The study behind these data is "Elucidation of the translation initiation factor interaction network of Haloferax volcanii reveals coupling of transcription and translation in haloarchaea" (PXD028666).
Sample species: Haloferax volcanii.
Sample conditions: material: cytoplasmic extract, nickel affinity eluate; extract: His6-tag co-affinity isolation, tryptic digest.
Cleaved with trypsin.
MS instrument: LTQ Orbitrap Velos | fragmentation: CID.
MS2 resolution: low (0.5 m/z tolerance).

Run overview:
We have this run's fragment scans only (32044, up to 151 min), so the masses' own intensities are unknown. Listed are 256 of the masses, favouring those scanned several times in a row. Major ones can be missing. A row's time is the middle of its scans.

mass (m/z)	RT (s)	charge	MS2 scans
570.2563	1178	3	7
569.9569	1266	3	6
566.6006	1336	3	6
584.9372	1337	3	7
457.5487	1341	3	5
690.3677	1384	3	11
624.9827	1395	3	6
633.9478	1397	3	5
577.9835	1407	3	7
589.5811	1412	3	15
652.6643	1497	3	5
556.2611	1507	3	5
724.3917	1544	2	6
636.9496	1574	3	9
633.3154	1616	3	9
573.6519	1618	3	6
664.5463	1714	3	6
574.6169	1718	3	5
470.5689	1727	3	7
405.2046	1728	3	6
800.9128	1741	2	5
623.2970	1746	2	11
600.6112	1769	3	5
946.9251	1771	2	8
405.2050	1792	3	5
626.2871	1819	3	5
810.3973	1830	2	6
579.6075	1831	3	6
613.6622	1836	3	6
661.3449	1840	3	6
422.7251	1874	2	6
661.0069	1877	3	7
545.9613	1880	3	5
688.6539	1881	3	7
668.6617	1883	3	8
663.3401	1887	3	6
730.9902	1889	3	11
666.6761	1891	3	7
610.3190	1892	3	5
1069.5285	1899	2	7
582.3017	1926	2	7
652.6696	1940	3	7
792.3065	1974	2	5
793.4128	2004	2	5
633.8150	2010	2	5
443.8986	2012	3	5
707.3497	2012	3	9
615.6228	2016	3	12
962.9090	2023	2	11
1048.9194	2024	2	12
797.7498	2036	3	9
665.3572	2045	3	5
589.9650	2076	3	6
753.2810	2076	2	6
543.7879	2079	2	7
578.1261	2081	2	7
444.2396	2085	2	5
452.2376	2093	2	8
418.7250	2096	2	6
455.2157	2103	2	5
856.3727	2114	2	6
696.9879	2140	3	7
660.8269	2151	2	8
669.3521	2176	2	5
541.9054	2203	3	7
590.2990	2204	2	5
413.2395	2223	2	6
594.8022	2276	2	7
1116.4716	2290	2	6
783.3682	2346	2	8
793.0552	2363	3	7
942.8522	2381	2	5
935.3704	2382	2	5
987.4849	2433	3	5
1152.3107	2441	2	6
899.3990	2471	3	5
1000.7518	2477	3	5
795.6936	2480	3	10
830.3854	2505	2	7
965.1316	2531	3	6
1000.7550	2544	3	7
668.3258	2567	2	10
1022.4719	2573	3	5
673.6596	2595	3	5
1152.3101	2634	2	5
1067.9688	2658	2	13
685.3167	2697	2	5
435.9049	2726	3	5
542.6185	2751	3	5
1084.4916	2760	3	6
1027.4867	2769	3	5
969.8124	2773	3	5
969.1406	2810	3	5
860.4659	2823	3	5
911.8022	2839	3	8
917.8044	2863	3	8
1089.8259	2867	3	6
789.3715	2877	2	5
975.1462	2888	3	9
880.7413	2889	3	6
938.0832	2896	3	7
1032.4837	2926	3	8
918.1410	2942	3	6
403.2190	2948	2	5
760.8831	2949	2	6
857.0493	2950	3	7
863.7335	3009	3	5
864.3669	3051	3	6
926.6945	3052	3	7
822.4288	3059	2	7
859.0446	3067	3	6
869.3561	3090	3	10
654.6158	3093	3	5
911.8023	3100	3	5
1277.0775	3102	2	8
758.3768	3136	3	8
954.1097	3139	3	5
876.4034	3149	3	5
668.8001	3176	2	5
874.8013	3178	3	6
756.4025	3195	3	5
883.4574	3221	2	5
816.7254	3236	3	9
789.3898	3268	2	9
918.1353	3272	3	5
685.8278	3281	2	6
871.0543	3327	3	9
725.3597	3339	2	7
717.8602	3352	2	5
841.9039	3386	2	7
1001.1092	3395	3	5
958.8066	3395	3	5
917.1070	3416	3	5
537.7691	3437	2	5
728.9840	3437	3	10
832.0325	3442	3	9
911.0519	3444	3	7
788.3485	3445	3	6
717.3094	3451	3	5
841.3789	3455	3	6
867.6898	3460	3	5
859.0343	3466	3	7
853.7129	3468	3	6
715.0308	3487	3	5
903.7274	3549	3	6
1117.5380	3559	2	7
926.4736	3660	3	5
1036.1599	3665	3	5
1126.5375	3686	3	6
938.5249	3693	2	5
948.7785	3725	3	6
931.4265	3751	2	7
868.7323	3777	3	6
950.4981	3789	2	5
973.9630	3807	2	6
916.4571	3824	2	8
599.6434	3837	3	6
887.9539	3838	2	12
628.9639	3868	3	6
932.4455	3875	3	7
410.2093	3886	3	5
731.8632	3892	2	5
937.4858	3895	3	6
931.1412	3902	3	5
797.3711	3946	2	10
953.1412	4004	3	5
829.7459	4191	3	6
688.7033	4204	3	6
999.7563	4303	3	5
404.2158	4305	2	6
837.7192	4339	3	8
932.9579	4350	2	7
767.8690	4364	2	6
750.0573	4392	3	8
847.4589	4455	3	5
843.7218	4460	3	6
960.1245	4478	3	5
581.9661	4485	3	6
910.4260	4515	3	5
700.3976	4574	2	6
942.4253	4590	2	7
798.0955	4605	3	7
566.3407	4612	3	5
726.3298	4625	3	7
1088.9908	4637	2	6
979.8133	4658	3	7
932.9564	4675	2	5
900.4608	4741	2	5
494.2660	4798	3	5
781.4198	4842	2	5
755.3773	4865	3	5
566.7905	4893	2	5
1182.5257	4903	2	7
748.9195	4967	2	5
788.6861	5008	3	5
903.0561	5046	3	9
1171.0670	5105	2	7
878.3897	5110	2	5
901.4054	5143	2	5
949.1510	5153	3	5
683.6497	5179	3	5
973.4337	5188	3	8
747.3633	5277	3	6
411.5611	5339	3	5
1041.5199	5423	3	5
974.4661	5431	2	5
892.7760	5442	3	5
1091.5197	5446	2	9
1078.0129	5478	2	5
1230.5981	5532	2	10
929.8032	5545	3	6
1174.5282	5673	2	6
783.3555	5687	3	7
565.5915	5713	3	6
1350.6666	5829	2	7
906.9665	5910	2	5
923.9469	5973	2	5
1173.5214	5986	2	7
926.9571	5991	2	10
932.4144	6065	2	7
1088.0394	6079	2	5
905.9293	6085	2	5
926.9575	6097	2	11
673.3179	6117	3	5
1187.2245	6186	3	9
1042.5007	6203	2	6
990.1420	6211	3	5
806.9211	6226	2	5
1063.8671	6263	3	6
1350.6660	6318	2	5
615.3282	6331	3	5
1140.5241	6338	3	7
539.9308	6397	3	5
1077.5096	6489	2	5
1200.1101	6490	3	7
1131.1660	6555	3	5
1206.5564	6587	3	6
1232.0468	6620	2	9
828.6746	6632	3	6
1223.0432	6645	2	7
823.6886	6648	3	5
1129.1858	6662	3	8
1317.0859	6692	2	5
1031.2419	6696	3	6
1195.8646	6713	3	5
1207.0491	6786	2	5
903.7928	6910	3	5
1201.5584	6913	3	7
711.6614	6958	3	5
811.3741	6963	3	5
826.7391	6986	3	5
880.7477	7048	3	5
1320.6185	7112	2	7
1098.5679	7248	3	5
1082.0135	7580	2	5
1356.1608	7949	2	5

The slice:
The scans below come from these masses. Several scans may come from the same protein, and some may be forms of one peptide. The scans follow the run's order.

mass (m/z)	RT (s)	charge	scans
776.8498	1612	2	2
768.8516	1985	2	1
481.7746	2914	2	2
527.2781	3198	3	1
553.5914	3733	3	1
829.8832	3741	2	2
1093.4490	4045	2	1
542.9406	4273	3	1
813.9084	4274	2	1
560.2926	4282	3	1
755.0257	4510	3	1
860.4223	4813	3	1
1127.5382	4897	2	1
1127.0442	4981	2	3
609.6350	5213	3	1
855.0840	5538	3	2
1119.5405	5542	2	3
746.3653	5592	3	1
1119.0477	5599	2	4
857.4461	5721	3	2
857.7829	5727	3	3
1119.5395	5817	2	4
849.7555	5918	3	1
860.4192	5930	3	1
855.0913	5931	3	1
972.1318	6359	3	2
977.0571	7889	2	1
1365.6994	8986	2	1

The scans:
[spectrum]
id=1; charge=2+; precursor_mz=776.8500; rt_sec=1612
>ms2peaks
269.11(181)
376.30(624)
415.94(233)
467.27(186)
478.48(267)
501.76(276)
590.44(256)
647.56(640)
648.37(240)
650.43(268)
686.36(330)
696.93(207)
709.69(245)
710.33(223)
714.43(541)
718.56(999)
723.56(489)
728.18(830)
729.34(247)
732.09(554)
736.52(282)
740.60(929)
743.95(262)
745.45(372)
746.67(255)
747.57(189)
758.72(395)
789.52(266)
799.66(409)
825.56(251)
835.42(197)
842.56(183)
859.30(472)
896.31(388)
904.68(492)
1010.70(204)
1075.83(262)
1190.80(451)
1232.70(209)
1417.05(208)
Fragment matches:
376.30 y4
478.48 b4
590.44 y6
647.56 y7
648.37 y7 M+1
718.56 y8
736.52 a7
789.52 y9
835.42 b8
904.68 y10
1075.83 y12
1190.80 y13
Candidate: M[Oxidation]NTDGNDAAGTIGATK
Assignment confidence: confident
Other contenders: none found
From: IclR family transcriptional regulator (JK351_14895, A0A8T5D1V1)

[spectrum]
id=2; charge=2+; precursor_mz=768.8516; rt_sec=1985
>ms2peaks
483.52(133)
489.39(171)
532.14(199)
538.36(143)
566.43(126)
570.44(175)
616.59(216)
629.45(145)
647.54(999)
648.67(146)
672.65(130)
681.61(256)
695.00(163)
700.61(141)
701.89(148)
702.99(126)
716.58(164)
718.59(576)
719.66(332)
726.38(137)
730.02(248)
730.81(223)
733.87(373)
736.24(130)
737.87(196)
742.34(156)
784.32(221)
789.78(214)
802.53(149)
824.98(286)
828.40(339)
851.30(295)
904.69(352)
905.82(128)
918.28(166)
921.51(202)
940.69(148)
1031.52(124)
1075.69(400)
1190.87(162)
Relative to scan 1, the neutral mass is about 16.00 Da lighter. Shared peaks include scan 1's y7, y8, y9, y10, y12 and y13.
Fragment matches:
489.39 y5
538.36 y12 2+
629.45 y7-H2O
647.54 y7
648.67 y7 M+1
700.61 y8-H2O
718.59 y8
719.66 y8 M+1
789.78 y9
904.69 y10
905.82 y10 M+1
1031.52 b11-NH3
1075.69 y12
1190.87 y13
Candidate: MNTDGNDAAGTIGATK
Assignment confidence: confident
Other contenders: none found
From: IclR family transcriptional regulator (JK351_14895, A0A8T5D1V1)

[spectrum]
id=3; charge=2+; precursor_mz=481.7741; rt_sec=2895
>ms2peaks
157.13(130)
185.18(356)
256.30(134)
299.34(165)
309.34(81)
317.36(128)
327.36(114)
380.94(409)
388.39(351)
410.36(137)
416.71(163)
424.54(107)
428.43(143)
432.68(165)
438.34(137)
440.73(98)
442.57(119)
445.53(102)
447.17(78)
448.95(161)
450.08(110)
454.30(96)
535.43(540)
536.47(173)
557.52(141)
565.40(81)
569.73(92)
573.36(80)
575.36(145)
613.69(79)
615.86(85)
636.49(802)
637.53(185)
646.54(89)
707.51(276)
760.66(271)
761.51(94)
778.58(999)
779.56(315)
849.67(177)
Fragment matches:
185.18 b2
256.30 b3
299.34 a4 or y3-H2O
309.34 b4-H2O
317.36 y3
327.36 b4
380.94 y8-H2O 2+
388.39 y4
410.36 b5-H2O
428.43 b5
535.43 y5
536.47 y5 M+1
557.52 b6-H2O
575.36 b6
636.49 y6
637.53 y6 M+1
646.54 b7
707.51 y7
778.58 y8
779.56 y8 M+1
849.67 y9
Candidate: IAAATFAAAR
Assignment confidence: confident
Other contenders: none found
From: Succinylglutamate desuccinylase/aspartoacylase family protein (JK351_07205, A0A8T5CKY7)

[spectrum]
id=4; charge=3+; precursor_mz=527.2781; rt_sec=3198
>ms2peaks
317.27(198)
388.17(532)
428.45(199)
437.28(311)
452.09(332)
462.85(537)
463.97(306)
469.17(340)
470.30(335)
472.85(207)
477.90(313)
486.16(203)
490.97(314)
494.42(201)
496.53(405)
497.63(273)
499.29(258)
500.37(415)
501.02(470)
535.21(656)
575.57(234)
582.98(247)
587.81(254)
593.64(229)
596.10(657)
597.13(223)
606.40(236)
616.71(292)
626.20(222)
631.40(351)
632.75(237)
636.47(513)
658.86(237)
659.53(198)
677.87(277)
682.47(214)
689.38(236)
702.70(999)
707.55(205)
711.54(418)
Compared with scan 3, this peptide measures about 617.28 Da heavier. The peaks in common include that scan's y3, y4, y5 and y6.
Fragment matches:
317.27 y3
388.17 y4
437.28 b9 2+
472.85 b10 2+ or y10-H2O 2+
535.21 y5
632.75 b13 2+
636.47 y6
658.86 b14-H2O 2+ or y13-H2O 2+
689.38 y7-H2O
711.54 y14 2+
Candidate: GTSSERIAAATFAAAR
Assignment confidence: probable
Other contenders: none found
From: Succinylglutamate desuccinylase/aspartoacylase family protein (JK351_07205, A0A8T5CKY7)

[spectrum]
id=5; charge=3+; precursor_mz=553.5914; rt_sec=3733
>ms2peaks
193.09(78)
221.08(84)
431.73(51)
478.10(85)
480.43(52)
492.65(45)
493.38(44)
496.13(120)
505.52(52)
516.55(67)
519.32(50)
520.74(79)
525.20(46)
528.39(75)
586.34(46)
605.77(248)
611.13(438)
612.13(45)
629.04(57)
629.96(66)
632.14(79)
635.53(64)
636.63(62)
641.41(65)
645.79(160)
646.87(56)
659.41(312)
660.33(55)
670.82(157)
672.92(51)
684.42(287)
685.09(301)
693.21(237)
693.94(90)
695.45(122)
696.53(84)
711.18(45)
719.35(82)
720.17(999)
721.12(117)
Fragment matches:
193.09 a2
221.08 b2
431.73 y7 2+
496.13 y8 2+
611.13 y10 2+
684.42 y11 2+
720.17 y12 2+
Candidate: GYAFNDEERITGMR
Assignment confidence: probable
Other contenders: none found
From: IclR family transcriptional regulator (JK351_14895, A0A8T5D1V1)

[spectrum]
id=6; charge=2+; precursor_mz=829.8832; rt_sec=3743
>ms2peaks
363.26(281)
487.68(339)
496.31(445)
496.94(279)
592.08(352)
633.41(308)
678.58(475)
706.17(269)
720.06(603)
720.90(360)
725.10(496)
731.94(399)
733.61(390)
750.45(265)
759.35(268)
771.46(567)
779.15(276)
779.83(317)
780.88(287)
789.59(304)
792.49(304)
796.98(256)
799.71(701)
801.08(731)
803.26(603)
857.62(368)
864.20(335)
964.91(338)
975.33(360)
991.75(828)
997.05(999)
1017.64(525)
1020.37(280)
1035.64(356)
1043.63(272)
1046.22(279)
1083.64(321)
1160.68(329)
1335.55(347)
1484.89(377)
Fragment matches:
363.26 y3
496.31 y8 2+
720.06 y12 2+
733.61 y6
991.75 y8
1484.89 b13
Candidate: GYAFNDEERITGMR
Assignment confidence: confident
Other contenders: none found
From: IclR family transcriptional regulator (JK351_14895, A0A8T5D1V1)

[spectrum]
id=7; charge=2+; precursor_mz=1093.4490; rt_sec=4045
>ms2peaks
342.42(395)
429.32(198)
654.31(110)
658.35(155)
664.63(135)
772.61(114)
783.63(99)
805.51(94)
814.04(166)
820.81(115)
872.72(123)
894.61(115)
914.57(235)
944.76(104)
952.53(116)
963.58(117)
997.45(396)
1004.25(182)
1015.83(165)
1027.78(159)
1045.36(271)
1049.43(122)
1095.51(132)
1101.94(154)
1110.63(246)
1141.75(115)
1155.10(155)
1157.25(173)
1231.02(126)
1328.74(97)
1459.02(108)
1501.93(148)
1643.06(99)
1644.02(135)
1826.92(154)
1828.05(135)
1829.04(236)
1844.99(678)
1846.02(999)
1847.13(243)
Fragment matches:
342.42 y3
429.32 y4
658.35 a6
664.63 b12 2+
783.63 b7
894.61 b8-NH3
1045.36 y9
1141.75 b10
1643.06 b14
1826.92 b16-H2O
1828.05 b16-H2O M+1
1844.99 b16
Candidate: SQIGYHPQDDGEEWDSPPE
Assignment confidence: probable
Other contenders: none found
From: NAD(P)-dependent oxidoreductase (FQA18_05485, A0A558GCV3)

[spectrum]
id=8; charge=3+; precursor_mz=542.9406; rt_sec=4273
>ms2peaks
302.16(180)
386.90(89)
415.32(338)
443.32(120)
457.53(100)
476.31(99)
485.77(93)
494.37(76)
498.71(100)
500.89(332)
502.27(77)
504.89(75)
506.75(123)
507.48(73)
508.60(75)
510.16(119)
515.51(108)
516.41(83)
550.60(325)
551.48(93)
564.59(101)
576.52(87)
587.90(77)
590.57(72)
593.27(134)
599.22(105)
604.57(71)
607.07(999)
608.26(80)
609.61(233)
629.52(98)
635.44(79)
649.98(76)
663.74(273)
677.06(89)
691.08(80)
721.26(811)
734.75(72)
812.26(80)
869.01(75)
Fragment matches:
302.16 b3
386.90 y7 2+
415.32 b4
443.32 y8 2+
500.89 y9 2+
504.89 y14 3+
507.48 y5
550.60 y10 2+
607.07 y11 2+
635.44 y6
663.74 y12 2+
721.26 y13 2+
Candidate: DADLIVDLHQGSTSR
Assignment confidence: confident
Other contenders: none found
From: Succinylglutamate desuccinylase/aspartoacylase family protein (JK351_07205, A0A8T5CKY7)

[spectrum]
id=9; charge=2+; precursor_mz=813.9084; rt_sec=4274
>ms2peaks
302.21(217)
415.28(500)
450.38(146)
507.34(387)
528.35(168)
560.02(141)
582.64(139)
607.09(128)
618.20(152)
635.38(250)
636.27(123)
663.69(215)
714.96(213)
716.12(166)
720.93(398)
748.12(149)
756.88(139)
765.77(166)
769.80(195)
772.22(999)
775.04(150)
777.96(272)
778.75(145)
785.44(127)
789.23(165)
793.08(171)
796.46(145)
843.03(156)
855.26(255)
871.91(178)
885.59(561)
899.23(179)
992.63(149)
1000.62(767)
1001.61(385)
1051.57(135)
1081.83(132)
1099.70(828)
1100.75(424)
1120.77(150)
The same neutral mass as scan 8, at another charge and at about the same time. The peaks in common include that scan's b3, b4, y5, y6, y11 2+, y12 2+ and y13 2+.
Fragment matches:
302.21 b3
415.28 b4
450.38 y4
507.34 y5
528.35 b5
607.09 y11 2+
635.38 y6
636.27 y6 M+1
663.69 y12 2+
720.93 y13 2+
885.59 y8
992.63 b9
1000.62 y9
1001.61 y9 M+1
1099.70 y10
1100.75 y10 M+1
1120.77 b10
Candidate: DADLIVDLHQGSTSR
Assignment confidence: confident
Other contenders: none found
From: Succinylglutamate desuccinylase/aspartoacylase family protein (JK351_07205, A0A8T5CKY7)

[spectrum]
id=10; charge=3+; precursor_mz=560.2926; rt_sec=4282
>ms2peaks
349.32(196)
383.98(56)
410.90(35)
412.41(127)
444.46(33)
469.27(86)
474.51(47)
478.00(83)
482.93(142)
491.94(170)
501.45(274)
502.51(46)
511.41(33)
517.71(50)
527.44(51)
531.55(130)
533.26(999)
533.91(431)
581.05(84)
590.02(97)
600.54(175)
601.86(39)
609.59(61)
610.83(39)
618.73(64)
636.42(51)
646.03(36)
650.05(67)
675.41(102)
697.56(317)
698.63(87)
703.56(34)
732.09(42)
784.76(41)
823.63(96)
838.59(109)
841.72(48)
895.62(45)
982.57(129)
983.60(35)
Fragment matches:
349.32 y7 2+
383.98 y8-H2O 2+
412.41 y9-H2O 2+
444.46 y4
482.93 b9-H2O 2+
491.94 b9 2+
501.45 y5
502.51 y5 M+1
531.55 b10-H2O 2+
581.05 b11-H2O 2+
590.02 b11 2+
600.54 y6
675.41 b6
697.56 y7
698.63 y7 M+1
703.56 b14 2+
823.63 y9-H2O
838.59 b7
841.72 y9
895.62 b8
982.57 b9
983.60 b9 M+1
Candidate: ARGFDQYGSPVGGLVR
Assignment confidence: confident
Other contenders: none found
From: Succinylglutamate desuccinylase/aspartoacylase family protein (JK351_07205, A0A8T5CKY7)

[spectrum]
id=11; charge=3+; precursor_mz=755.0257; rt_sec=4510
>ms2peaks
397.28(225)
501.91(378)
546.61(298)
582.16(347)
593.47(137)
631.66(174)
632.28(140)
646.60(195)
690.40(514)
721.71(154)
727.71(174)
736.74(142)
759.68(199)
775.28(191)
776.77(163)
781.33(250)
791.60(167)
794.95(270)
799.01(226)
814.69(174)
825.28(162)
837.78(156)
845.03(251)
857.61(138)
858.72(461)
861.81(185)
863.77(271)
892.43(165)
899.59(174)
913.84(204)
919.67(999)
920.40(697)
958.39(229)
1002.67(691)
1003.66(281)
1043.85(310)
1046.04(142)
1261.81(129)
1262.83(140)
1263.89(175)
Fragment matches:
501.91 y9 2+
546.61 y5
582.16 b9 2+
631.66 b10 2+
632.28 b5
776.77 y7
1002.67 y9 or y17 2+
1261.81 b10
Candidate: MKGEWYHTEVPEMVTQAAR
Assignment confidence: probable
Other contenders: none found
From: IclR family transcriptional regulator (JK351_14895, A0A8T5D1V1)

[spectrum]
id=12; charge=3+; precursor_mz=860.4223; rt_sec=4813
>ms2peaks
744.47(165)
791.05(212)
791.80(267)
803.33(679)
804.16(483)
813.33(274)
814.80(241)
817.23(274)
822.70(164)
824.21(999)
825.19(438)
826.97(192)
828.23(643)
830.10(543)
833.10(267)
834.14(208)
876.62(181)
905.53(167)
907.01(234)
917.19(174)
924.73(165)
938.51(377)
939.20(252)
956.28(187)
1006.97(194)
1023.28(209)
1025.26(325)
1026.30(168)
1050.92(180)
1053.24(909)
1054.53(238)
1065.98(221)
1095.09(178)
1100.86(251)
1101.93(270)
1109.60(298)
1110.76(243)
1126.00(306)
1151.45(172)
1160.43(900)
Fragment matches:
791.80 b8
824.21 y15 2+
938.51 y18 2+
1053.24 y21 2+
1101.93 y10
1160.43 y23 2+
Candidate: M[Oxidation]ITLGTASAAPGEM[Oxidation]DVGRLEVGESR
Assignment confidence: probable
Other contenders: none found
From: Succinylglutamate desuccinylase/aspartoacylase family protein (JK351_07205, A0A8T5CKY7)

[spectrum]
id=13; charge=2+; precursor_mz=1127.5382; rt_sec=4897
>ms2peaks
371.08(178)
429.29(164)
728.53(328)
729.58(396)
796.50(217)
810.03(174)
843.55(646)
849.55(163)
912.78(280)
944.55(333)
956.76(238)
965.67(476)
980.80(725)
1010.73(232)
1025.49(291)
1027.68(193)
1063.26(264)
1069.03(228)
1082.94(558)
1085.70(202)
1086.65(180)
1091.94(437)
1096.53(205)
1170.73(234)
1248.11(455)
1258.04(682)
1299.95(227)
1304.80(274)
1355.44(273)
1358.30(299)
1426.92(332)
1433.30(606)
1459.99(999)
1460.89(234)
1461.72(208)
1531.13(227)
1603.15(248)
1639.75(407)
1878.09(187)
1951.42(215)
Fragment matches:
728.53 y7
843.55 y8
956.76 y9
1085.70 y10
1258.04 y12
1459.99 y14
1460.89 y14 M+1
1531.13 y15
Candidate: TLYM[Oxidation]QAASDGDELN[Deamidated]GVGVIQR
Assignment confidence: likely
Other contenders: TLYM[Oxidation]QAASDGDELNGVGVIQ[Deamidated]R (unlikely)
From: Succinylglutamate desuccinylase/aspartoacylase family protein (JK351_07205, A0A8T5CKY7), if the peptide is right

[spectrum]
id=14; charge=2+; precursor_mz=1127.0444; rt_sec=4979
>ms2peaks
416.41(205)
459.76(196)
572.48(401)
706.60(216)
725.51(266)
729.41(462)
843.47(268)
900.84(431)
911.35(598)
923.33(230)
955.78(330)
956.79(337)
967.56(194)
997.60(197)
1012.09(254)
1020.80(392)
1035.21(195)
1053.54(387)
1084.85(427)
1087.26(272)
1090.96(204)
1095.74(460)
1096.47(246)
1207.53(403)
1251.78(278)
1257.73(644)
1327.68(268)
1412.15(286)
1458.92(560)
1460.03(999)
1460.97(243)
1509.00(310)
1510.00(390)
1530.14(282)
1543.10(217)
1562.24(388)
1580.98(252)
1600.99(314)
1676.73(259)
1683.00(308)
Fragment matches:
416.41 y3
572.48 y5
706.60 b6-H2O
955.78 y9
997.60 b9
1084.85 y10
1458.92 y14
1600.99 y16
Candidate: TLYM[Oxidation]QAASDGDELNGVGVIQR
Assignment confidence: probable
Other contenders: none found
From: Succinylglutamate desuccinylase/aspartoacylase family protein (JK351_07205, A0A8T5CKY7)

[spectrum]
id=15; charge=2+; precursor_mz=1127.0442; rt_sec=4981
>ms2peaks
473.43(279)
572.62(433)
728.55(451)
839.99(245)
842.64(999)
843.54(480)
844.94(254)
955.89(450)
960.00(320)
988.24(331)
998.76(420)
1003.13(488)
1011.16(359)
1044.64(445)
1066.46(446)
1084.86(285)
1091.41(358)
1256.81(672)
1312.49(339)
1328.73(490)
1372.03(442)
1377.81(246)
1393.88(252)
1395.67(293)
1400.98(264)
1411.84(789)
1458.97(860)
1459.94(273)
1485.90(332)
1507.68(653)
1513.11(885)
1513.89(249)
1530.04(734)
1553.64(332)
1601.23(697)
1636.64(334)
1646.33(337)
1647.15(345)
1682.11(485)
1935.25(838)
The same precursor as scan 14 and at about the same time. Shared peaks include scan 14's y5, y9, y10, y14 and y16.
Fragment matches:
572.62 y5
728.55 y7
842.64 y8
843.54 y8 M+1
955.89 y9
1084.86 y10
1256.81 y12
1372.03 y13
1393.88 b13-H2O
1411.84 b13
1458.97 y14
1459.94 y14 M+1
1530.04 y15
1601.23 y16
1682.11 b16
Candidate: TLYM[Oxidation]QAASDGDELNGVGVIQR
Assignment confidence: confident
Other contenders: none found
From: Succinylglutamate desuccinylase/aspartoacylase family protein (JK351_07205, A0A8T5CKY7)

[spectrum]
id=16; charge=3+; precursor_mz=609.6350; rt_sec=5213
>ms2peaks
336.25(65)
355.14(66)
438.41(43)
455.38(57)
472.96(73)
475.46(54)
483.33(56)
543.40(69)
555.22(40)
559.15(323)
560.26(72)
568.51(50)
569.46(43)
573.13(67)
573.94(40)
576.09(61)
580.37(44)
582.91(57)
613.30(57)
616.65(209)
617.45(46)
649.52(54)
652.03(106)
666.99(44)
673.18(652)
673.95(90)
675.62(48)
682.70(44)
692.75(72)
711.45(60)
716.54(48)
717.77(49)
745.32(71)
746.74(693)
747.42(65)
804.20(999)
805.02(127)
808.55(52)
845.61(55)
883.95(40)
Fragment matches:
336.25 b3
472.96 y8 2+
475.46 y4
483.33 b4
559.15 y10 2+
616.65 y11 2+
673.18 y12 2+
711.45 b6
716.54 y6
746.74 y13 2+
804.20 y14 2+
845.61 y7
Candidate: GYDFLDGDVELKAQTR
Assignment confidence: confident
Other contenders: none found
From: Succinylglutamate desuccinylase/aspartoacylase family protein (JK351_07205, A0A8T5CKY7)

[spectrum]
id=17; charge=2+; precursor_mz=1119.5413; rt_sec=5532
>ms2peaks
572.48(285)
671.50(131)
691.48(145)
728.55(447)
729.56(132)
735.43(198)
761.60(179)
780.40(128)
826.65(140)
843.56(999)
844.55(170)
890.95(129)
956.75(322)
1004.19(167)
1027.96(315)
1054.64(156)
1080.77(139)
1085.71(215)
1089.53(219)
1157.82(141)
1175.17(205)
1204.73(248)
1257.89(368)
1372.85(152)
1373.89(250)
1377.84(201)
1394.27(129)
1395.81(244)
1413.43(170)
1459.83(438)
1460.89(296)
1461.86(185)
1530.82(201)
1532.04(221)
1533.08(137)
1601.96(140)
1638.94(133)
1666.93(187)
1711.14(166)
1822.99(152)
Relative to scan 15, this peptide measures about 15.01 Da lighter. Shared peaks include scan 15's y5 and y7. Moved by the same mass: scan 15's b16 to 1666.93.
Fragment matches:
572.48 y5
671.50 y6
691.48 b6-NH3
728.55 y7
729.56 y7 M+1
761.60 b7-H2O
826.65 y8-NH3
843.56 y8
844.55 y8 M+1
956.75 y9
1085.71 y10
1257.89 y12
1372.85 y13
1395.81 b13
1459.83 y14
1460.89 y14 M+1
1530.82 y15
1601.96 y16
1666.93 b16
1822.99 b18
Candidate: TLYMQAASDGDELN[Deamidated]GVGVIQR
Assignment confidence: confident
Other contenders: none found
From: Succinylglutamate desuccinylase/aspartoacylase family protein (JK351_07205, A0A8T5CKY7)

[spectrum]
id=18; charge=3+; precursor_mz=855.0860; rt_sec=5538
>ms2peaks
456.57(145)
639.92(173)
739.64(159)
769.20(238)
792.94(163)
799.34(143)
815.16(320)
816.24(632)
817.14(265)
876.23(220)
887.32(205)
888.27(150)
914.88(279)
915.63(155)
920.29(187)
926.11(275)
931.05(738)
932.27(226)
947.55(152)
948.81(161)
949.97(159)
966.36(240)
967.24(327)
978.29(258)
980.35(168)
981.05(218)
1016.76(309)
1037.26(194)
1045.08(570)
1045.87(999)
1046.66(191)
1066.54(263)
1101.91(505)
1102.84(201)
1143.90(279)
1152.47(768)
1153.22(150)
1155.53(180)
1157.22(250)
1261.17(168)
Against scan 12, the neutral mass is about 16.01 Da lighter. Moved by the same mass, divided by the ion's charge: that scan's y15 2+ to 816.24, y21 2+ to 1045.08, y23 2+ to 1152.47.
Fragment matches:
816.24 y15 2+
887.32 y17 2+
966.36 y19 2+
1016.76 y20 2+
1045.08 y21 2+
1101.91 y22 2+
1152.47 y23 2+
Candidate: M[Oxidation]ITLGTASAAPGEMDVGRLEVGESR
Assignment confidence: probable
Other contenders: none found
From: Succinylglutamate desuccinylase/aspartoacylase family protein (JK351_07205, A0A8T5CKY7)

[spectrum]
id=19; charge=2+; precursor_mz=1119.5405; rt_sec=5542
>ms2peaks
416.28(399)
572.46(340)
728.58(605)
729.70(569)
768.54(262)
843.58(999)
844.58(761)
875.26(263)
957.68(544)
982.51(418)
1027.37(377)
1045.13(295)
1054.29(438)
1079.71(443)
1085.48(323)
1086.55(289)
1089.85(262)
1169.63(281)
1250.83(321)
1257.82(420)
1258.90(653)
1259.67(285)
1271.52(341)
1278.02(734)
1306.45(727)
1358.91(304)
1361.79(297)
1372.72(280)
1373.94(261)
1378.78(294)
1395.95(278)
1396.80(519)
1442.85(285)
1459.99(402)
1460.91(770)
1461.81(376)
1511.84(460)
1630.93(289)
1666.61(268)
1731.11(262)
Same precursor as scan 17 and at about the same time. Shared peaks include scan 17's b16, y5, y7, y8, y10, y12, y13 and y14.
Fragment matches:
416.28 y3
572.46 y5
728.58 y7
843.58 y8
1085.48 y10
1257.82 y12
1372.72 y13
1378.78 b13-NH3
1395.95 b13
1442.85 y14-NH3
1459.99 y14
1666.61 b16
Candidate: TLYMQAASDGDELN[Deamidated]GVGVIQR
Assignment confidence: probable
Other contenders: none found
From: Succinylglutamate desuccinylase/aspartoacylase family protein (JK351_07205, A0A8T5CKY7)

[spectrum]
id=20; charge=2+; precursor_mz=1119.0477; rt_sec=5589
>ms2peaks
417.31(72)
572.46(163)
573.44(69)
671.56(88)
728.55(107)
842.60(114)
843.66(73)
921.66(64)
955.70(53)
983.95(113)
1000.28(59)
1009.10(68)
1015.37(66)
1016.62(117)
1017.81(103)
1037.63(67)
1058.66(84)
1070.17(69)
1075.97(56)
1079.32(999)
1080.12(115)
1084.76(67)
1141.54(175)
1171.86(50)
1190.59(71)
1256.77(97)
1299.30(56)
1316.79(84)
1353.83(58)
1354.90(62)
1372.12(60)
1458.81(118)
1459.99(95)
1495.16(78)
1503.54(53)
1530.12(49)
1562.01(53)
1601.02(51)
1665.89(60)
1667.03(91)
Compared with scan 17, the neutral mass is about 0.99 Da lighter. The peaks in common include scan 17's y5, y6 and y7.
Fragment matches:
572.46 y5
573.44 y5 M+1
671.56 y6
728.55 y7
842.60 y8
843.66 y8 M+1
921.66 y18-H2O 2+
955.70 y9
1084.76 y10
1256.77 y12
1353.83 y13-H2O
1354.90 y13-NH3
1458.81 y14
1459.99 y14 M+1
1601.02 y16
1665.89 b16
Candidate: TLYMQAASDGDELNGVGVIQR
Assignment confidence: confident
Other contenders: none found
From: Succinylglutamate desuccinylase/aspartoacylase family protein (JK351_07205, A0A8T5CKY7)

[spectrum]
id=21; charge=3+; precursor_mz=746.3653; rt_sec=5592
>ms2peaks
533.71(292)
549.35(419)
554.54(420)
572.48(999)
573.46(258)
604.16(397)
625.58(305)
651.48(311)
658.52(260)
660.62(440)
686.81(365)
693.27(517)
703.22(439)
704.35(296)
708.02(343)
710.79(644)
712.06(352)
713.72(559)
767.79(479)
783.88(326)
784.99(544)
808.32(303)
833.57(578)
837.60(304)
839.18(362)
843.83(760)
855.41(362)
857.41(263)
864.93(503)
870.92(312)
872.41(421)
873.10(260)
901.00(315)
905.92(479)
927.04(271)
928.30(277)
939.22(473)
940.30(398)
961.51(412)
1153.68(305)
Fragment matches:
533.71 y10-H2O 2+
572.48 y5
573.46 y5 M+1
686.81 y13 2+
783.88 b15 2+
833.57 b16 2+
864.93 y17 2+
Candidate: TLYMQAASDGDELNGVGVIQR
Assignment confidence: probable
Other contenders: none found
From: Succinylglutamate desuccinylase/aspartoacylase family protein (JK351_07205, A0A8T5CKY7)

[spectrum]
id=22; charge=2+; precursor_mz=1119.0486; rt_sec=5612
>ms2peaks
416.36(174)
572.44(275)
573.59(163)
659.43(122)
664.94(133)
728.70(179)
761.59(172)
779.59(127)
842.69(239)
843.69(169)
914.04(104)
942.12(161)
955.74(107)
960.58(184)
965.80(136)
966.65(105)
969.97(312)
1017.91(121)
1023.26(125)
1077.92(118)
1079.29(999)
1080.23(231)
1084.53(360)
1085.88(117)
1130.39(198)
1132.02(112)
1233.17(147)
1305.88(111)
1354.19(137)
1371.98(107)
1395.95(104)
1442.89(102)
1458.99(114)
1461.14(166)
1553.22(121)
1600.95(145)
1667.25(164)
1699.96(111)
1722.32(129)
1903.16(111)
The same precursor as scan 20 and at about the same time. The peaks in common include that scan's y5, y7, y8, y9, y10, y14 and y16.
Fragment matches:
416.36 y3
572.44 y5
728.70 y7
761.59 b7-H2O
779.59 b7
842.69 y8
955.74 y9
1084.53 y10
1371.98 y13
1395.95 b13
1458.99 y14
1600.95 y16
Candidate: TLYMQAASDGDELNGVGVIQR
Assignment confidence: confident
Other contenders: none found
From: Succinylglutamate desuccinylase/aspartoacylase family protein (JK351_07205, A0A8T5CKY7)

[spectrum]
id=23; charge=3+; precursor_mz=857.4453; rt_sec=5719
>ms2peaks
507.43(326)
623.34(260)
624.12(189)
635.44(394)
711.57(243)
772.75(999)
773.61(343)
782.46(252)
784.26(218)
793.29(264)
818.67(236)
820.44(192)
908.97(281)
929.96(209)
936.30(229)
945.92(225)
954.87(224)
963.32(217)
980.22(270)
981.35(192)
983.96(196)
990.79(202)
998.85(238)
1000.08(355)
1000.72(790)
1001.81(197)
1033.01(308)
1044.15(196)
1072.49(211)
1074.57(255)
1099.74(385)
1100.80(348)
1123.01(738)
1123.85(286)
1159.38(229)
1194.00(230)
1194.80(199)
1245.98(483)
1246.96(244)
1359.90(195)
Compared with scan 9, this peptide measures about 943.51 Da heavier. Shared peaks include scan 9's y5, y6, y9 and y10. Shifted by that mass: scan 9's b3 to 1245.98 (b13 here).
Fragment matches:
507.43 y5
623.34 b13 2+
635.44 y6
772.75 y7 or y22 3+
963.32 y18 2+
998.85 y19 2+
1000.72 y9
1001.81 y9 M+1
1033.01 b20 2+
1072.49 y20 2+
1099.74 y10
1123.01 y21 2+
1194.00 y23 2+
1245.98 b13
1246.96 b13 M+1
Candidate: IAAATFAAARDADLIVDLHQGSTSR
Assignment confidence: probable
Other contenders: none found
From: Succinylglutamate desuccinylase/aspartoacylase family protein (JK351_07205, A0A8T5CKY7)

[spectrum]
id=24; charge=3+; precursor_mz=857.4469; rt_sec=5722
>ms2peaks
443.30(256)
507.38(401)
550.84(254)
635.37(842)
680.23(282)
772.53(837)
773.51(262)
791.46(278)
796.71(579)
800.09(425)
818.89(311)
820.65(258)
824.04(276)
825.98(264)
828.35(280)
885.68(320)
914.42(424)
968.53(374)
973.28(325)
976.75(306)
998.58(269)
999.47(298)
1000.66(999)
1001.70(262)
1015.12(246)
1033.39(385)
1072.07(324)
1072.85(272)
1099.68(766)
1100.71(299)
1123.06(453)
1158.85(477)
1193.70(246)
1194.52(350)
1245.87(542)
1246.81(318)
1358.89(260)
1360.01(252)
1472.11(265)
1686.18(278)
Same precursor as scan 23 and at about the same time. The peaks in common include scan 23's y5, y6, y9, y10, y19 2+, y20 2+, y21 2+ and y23 2+.
Fragment matches:
507.38 y5
635.37 y6
680.23 b14 2+
772.53 y7
773.51 y7 M+1
885.68 y8
968.53 b19 2+
998.58 y19 2+
1000.66 y9
1001.70 y9 M+1
1072.07 y20 2+
1099.68 y10
1100.71 y10 M+1
1123.06 y21 2+
1193.70 y23 2+
1245.87 b13
1246.81 b13 M+1
1358.89 b14
1360.01 b14 M+1
1472.11 b15
1686.18 b17
Candidate: IAAATFAAARDADLIVDLHQGSTSR
Assignment confidence: confident
Other contenders: none found
From: Succinylglutamate desuccinylase/aspartoacylase family protein (JK351_07205, A0A8T5CKY7)

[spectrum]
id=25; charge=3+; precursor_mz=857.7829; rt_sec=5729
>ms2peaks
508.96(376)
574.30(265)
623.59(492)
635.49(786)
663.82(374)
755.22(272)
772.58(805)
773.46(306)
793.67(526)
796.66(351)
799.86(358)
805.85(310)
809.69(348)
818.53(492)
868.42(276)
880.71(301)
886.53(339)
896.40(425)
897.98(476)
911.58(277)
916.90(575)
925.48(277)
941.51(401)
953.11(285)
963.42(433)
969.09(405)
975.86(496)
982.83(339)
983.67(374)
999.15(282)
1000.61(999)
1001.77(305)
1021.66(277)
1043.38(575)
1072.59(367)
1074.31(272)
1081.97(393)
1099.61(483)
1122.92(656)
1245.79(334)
Fragment matches:
623.59 b13 2+
635.49 y6
663.82 y12 2+
772.58 y7
773.46 y7 M+1
799.86 b24 3+
868.42 y8-NH3
963.42 y18 2+
1000.61 y9
1001.77 y9 M+1
1099.61 y10
1122.92 y21 2+
1245.79 b13
Candidate: IAAATFAAARDADLIVDLHQGSTSR isolated at M+1
Assignment confidence: unlikely
Other contenders: IAAATFAAARDADLIVDLHQ[Deamidated]GSTSR (unlikely)
From: Succinylglutamate desuccinylase/aspartoacylase family protein (JK351_07205, A0A8T5CKY7), if the peptide is right

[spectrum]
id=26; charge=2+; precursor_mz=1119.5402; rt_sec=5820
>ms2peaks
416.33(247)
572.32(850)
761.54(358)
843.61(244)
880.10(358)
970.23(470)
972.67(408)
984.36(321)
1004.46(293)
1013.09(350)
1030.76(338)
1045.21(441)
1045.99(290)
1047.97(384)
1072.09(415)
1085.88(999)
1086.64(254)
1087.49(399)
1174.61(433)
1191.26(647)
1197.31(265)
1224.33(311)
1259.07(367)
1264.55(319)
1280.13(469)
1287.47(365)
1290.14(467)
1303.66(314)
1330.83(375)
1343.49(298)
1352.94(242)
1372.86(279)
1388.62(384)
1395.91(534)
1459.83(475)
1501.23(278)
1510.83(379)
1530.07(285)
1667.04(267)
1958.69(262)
The same precursor as scan 19, but 5 min later. The peaks in common include that scan's b13, b16, y3, y5, y8, y10, y13 and y14.
Fragment matches:
416.33 y3
572.32 y5
761.54 b7-H2O
843.61 y8
1085.88 y10
1372.86 y13
1395.91 b13
1459.83 y14
1510.83 b14
1667.04 b16
Candidate: TLYMQAASDGDELN[Deamidated]GVGVIQR
Assignment confidence: probable
Other contenders: none found
From: Succinylglutamate desuccinylase/aspartoacylase family protein (JK351_07205, A0A8T5CKY7)

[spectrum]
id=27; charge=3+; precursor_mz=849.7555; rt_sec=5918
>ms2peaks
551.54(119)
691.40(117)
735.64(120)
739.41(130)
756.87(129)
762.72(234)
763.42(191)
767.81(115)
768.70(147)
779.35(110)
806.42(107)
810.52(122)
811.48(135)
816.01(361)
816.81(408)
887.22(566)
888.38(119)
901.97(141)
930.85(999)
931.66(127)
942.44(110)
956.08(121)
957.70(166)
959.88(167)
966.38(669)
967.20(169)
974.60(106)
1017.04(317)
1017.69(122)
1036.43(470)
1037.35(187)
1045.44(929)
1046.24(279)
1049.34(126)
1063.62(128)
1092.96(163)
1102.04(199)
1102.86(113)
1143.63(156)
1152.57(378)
Relative to scan 18, the neutral mass is about 15.99 Da lighter. Shared peaks include scan 18's y15 2+, y17 2+, y19 2+ and y21 2+.
Fragment matches:
551.54 y10 2+
767.81 y14 2+
768.70 y23 3+
806.42 y24 3+
816.01 y15 2+
887.22 y17 2+
930.85 y18 2+
966.38 y19 2+
1045.44 y21 2+
Candidate: MITLGTASAAPGEMDVGRLEVGESR
Assignment confidence: probable
Other contenders: none found
From: Succinylglutamate desuccinylase/aspartoacylase family protein (JK351_07205, A0A8T5CKY7)

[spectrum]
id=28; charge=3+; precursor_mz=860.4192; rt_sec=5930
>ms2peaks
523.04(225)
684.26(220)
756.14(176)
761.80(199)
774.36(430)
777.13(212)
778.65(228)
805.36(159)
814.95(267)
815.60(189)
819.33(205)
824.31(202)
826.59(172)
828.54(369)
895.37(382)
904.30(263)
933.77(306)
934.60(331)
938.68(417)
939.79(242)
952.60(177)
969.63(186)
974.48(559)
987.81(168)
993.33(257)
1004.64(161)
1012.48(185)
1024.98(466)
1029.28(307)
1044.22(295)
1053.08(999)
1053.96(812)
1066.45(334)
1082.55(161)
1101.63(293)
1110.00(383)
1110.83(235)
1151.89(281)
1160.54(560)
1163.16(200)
Same precursor as scan 12, but 19 min later. The peaks in common include scan 12's y10, y15 2+, y18 2+, y21 2+ and y23 2+.
Fragment matches:
824.31 y15 2+
895.37 y17 2+
938.68 y18 2+
952.60 b19 2+
1012.48 b11-H2O
1024.98 y20 2+
1044.22 y21-H2O 2+
1053.08 y21 2+
1066.45 b21 2+
1101.63 y10
1110.00 y22 2+
1160.54 y23 2+
Candidate: M[Oxidation]ITLGTASAAPGEM[Oxidation]DVGRLEVGESR
Assignment confidence: probable
Other contenders: none found
From: Succinylglutamate desuccinylase/aspartoacylase family protein (JK351_07205, A0A8T5CKY7)

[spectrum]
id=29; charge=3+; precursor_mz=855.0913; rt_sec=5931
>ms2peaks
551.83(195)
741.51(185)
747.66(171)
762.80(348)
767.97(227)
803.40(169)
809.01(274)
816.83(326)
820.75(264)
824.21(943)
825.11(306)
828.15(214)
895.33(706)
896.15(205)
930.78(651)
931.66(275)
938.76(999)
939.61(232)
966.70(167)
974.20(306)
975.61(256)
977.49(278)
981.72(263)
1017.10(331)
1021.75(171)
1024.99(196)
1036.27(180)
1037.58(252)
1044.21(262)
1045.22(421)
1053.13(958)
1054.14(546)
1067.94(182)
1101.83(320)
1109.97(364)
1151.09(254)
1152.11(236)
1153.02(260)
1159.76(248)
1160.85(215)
Compared with scan 28, the neutral mass is about 15.98 Da lighter. Shared peaks include that scan's y10, y15 2+, y17 2+, y18 2+, y20 2+, y21 2+ and y22 2+.
Fragment matches:
824.21 y15 2+
895.33 y17 2+
938.76 y18 2+
974.20 y19 2+
1024.99 y20 2+
1053.13 y21 2+
1101.83 y10
1109.97 y22 2+
Candidate: MITLGTASAAPGEM[Oxidation]DVGRLEVGESR
Assignment confidence: probable
Other contenders: none found
From: Succinylglutamate desuccinylase/aspartoacylase family protein (JK351_07205, A0A8T5CKY7)

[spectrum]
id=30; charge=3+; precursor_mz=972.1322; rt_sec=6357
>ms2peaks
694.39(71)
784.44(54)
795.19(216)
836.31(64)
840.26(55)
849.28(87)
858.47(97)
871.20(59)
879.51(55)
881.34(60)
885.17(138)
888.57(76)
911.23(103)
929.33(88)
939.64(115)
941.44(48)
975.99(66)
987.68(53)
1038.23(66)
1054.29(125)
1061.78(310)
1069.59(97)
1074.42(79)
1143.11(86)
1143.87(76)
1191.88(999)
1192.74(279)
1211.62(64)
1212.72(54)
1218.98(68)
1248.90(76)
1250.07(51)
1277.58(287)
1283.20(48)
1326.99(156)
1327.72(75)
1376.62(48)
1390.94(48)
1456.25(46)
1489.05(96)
Fragment matches:
885.17 b16 2+
911.23 y16 2+
1061.78 y19 2+
1143.11 y20 2+
1191.88 y21 2+
1248.90 y22 2+
1277.58 y23 2+
1326.99 y24 2+
Candidate: VYVGNPYGEDGEMLEDTSLDRLSNIK
Assignment confidence: probable
Other contenders: none found
From: Large ribosomal subunit protein uL13 (rpl13, D4GWY1)

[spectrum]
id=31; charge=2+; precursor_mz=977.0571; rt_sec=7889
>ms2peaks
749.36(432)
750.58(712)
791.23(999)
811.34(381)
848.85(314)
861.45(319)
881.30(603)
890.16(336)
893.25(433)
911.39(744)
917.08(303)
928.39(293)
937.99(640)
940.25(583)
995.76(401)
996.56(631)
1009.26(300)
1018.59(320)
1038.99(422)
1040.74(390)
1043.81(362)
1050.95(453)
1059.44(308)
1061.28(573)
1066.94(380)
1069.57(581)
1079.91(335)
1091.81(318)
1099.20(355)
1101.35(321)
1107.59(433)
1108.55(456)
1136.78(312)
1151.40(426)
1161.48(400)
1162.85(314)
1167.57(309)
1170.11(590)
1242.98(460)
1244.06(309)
Fragment matches: -
Candidate: no reliable match

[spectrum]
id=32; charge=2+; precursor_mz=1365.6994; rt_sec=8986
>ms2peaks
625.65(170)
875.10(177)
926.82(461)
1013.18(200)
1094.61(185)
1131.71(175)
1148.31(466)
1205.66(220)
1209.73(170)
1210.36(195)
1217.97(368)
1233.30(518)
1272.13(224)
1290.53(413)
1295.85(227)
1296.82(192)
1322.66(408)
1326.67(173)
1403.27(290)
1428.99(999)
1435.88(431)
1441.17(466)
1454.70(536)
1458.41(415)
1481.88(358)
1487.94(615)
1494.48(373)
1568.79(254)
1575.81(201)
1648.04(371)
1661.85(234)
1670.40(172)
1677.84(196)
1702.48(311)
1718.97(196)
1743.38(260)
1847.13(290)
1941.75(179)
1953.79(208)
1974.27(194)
Fragment matches: -
Candidate: no confident match

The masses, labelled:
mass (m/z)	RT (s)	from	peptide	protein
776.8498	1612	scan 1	M[Oxidation]NTDGNDAAGTIGATK	IclR family transcriptional regulator (A0A8T5D1V1)
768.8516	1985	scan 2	MNTDGNDAAGTIGATK	IclR family transcriptional regulator (A0A8T5D1V1)
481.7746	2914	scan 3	IAAATFAAAR	Succinylglutamate desuccinylase/aspartoacylase family protein (A0A8T5CKY7)
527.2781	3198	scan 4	GTSSERIAAATFAAAR	Succinylglutamate desuccinylase/aspartoacylase family protein (A0A8T5CKY7)
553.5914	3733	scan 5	GYAFNDEERITGMR	IclR family transcriptional regulator (A0A8T5D1V1)
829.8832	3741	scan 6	GYAFNDEERITGMR	IclR family transcriptional regulator (A0A8T5D1V1)
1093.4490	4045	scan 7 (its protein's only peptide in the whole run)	SQIGYHPQDDGEEWDSPPE	NAD(P)-dependent oxidoreductase (A0A558GCV3) (rests on one peptide)
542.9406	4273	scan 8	DADLIVDLHQGSTSR	Succinylglutamate desuccinylase/aspartoacylase family protein (A0A8T5CKY7)
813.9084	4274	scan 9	DADLIVDLHQGSTSR	Succinylglutamate desuccinylase/aspartoacylase family protein (A0A8T5CKY7)
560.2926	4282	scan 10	ARGFDQYGSPVGGLVR	Succinylglutamate desuccinylase/aspartoacylase family protein (A0A8T5CKY7)
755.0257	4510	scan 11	MKGEWYHTEVPEMVTQAAR	IclR family transcriptional regulator (A0A8T5D1V1)
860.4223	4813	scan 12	M[Oxidation]ITLGTASAAPGEM[Oxidation]DVGRLEVGESR	Succinylglutamate desuccinylase/aspartoacylase family protein (A0A8T5CKY7)
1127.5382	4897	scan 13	TLYM[Oxidation]QAASDGDELN[Deamidated]GVGVIQR (uncertain)	Succinylglutamate desuccinylase/aspartoacylase family protein (A0A8T5CKY7), if the peptide is right
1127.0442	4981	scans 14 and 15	TLYM[Oxidation]QAASDGDELNGVGVIQR	Succinylglutamate desuccinylase/aspartoacylase family protein (A0A8T5CKY7)
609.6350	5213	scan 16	GYDFLDGDVELKAQTR	Succinylglutamate desuccinylase/aspartoacylase family protein (A0A8T5CKY7)
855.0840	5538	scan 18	M[Oxidation]ITLGTASAAPGEMDVGRLEVGESR	Succinylglutamate desuccinylase/aspartoacylase family protein (A0A8T5CKY7)
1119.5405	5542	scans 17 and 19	TLYMQAASDGDELN[Deamidated]GVGVIQR	Succinylglutamate desuccinylase/aspartoacylase family protein (A0A8T5CKY7)
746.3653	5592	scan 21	TLYMQAASDGDELNGVGVIQR	Succinylglutamate desuccinylase/aspartoacylase family protein (A0A8T5CKY7)
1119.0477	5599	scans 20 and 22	TLYMQAASDGDELNGVGVIQR	Succinylglutamate desuccinylase/aspartoacylase family protein (A0A8T5CKY7)
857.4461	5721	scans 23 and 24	IAAATFAAARDADLIVDLHQGSTSR	Succinylglutamate desuccinylase/aspartoacylase family protein (A0A8T5CKY7)
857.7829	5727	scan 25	IAAATFAAARDADLIVDLHQGSTSR isolated at M+1 (only a guess)	Succinylglutamate desuccinylase/aspartoacylase family protein (A0A8T5CKY7), if the peptide is right
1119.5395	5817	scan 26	TLYMQAASDGDELN[Deamidated]GVGVIQR	Succinylglutamate desuccinylase/aspartoacylase family protein (A0A8T5CKY7)
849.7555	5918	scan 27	MITLGTASAAPGEMDVGRLEVGESR	Succinylglutamate desuccinylase/aspartoacylase family protein (A0A8T5CKY7)
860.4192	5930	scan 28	M[Oxidation]ITLGTASAAPGEM[Oxidation]DVGRLEVGESR	Succinylglutamate desuccinylase/aspartoacylase family protein (A0A8T5CKY7)
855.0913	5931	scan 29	MITLGTASAAPGEM[Oxidation]DVGRLEVGESR	Succinylglutamate desuccinylase/aspartoacylase family protein (A0A8T5CKY7)
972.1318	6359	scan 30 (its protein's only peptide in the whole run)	VYVGNPYGEDGEMLEDTSLDRLSNIK	rpl13 (rests on one peptide)
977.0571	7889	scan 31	no label	-
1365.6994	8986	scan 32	no label	-

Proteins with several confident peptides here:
- Scans 1, 2, 5, 6 and 11: 3 peptides of IclR family transcriptional regulator (JK351_14895, A0A8T5D1V1). These scans cover residues 1-16, 190-203 and 229-247 of its 256 residues.
- Scans 3, 4, 8, 9, 10, 12, 14, 15, 16, 17, 18, 19, 20, 21, 22, 23, 24, 26, 27, 28 and 29: 8 peptides of Succinylglutamate desuccinylase/aspartoacylase family protein (JK351_07205, A0A8T5CKY7). These scans cover residues 1-25, 45-65, 114-144 and 225-256 of its 318 residues. Scans 13 and 25 may belong here too.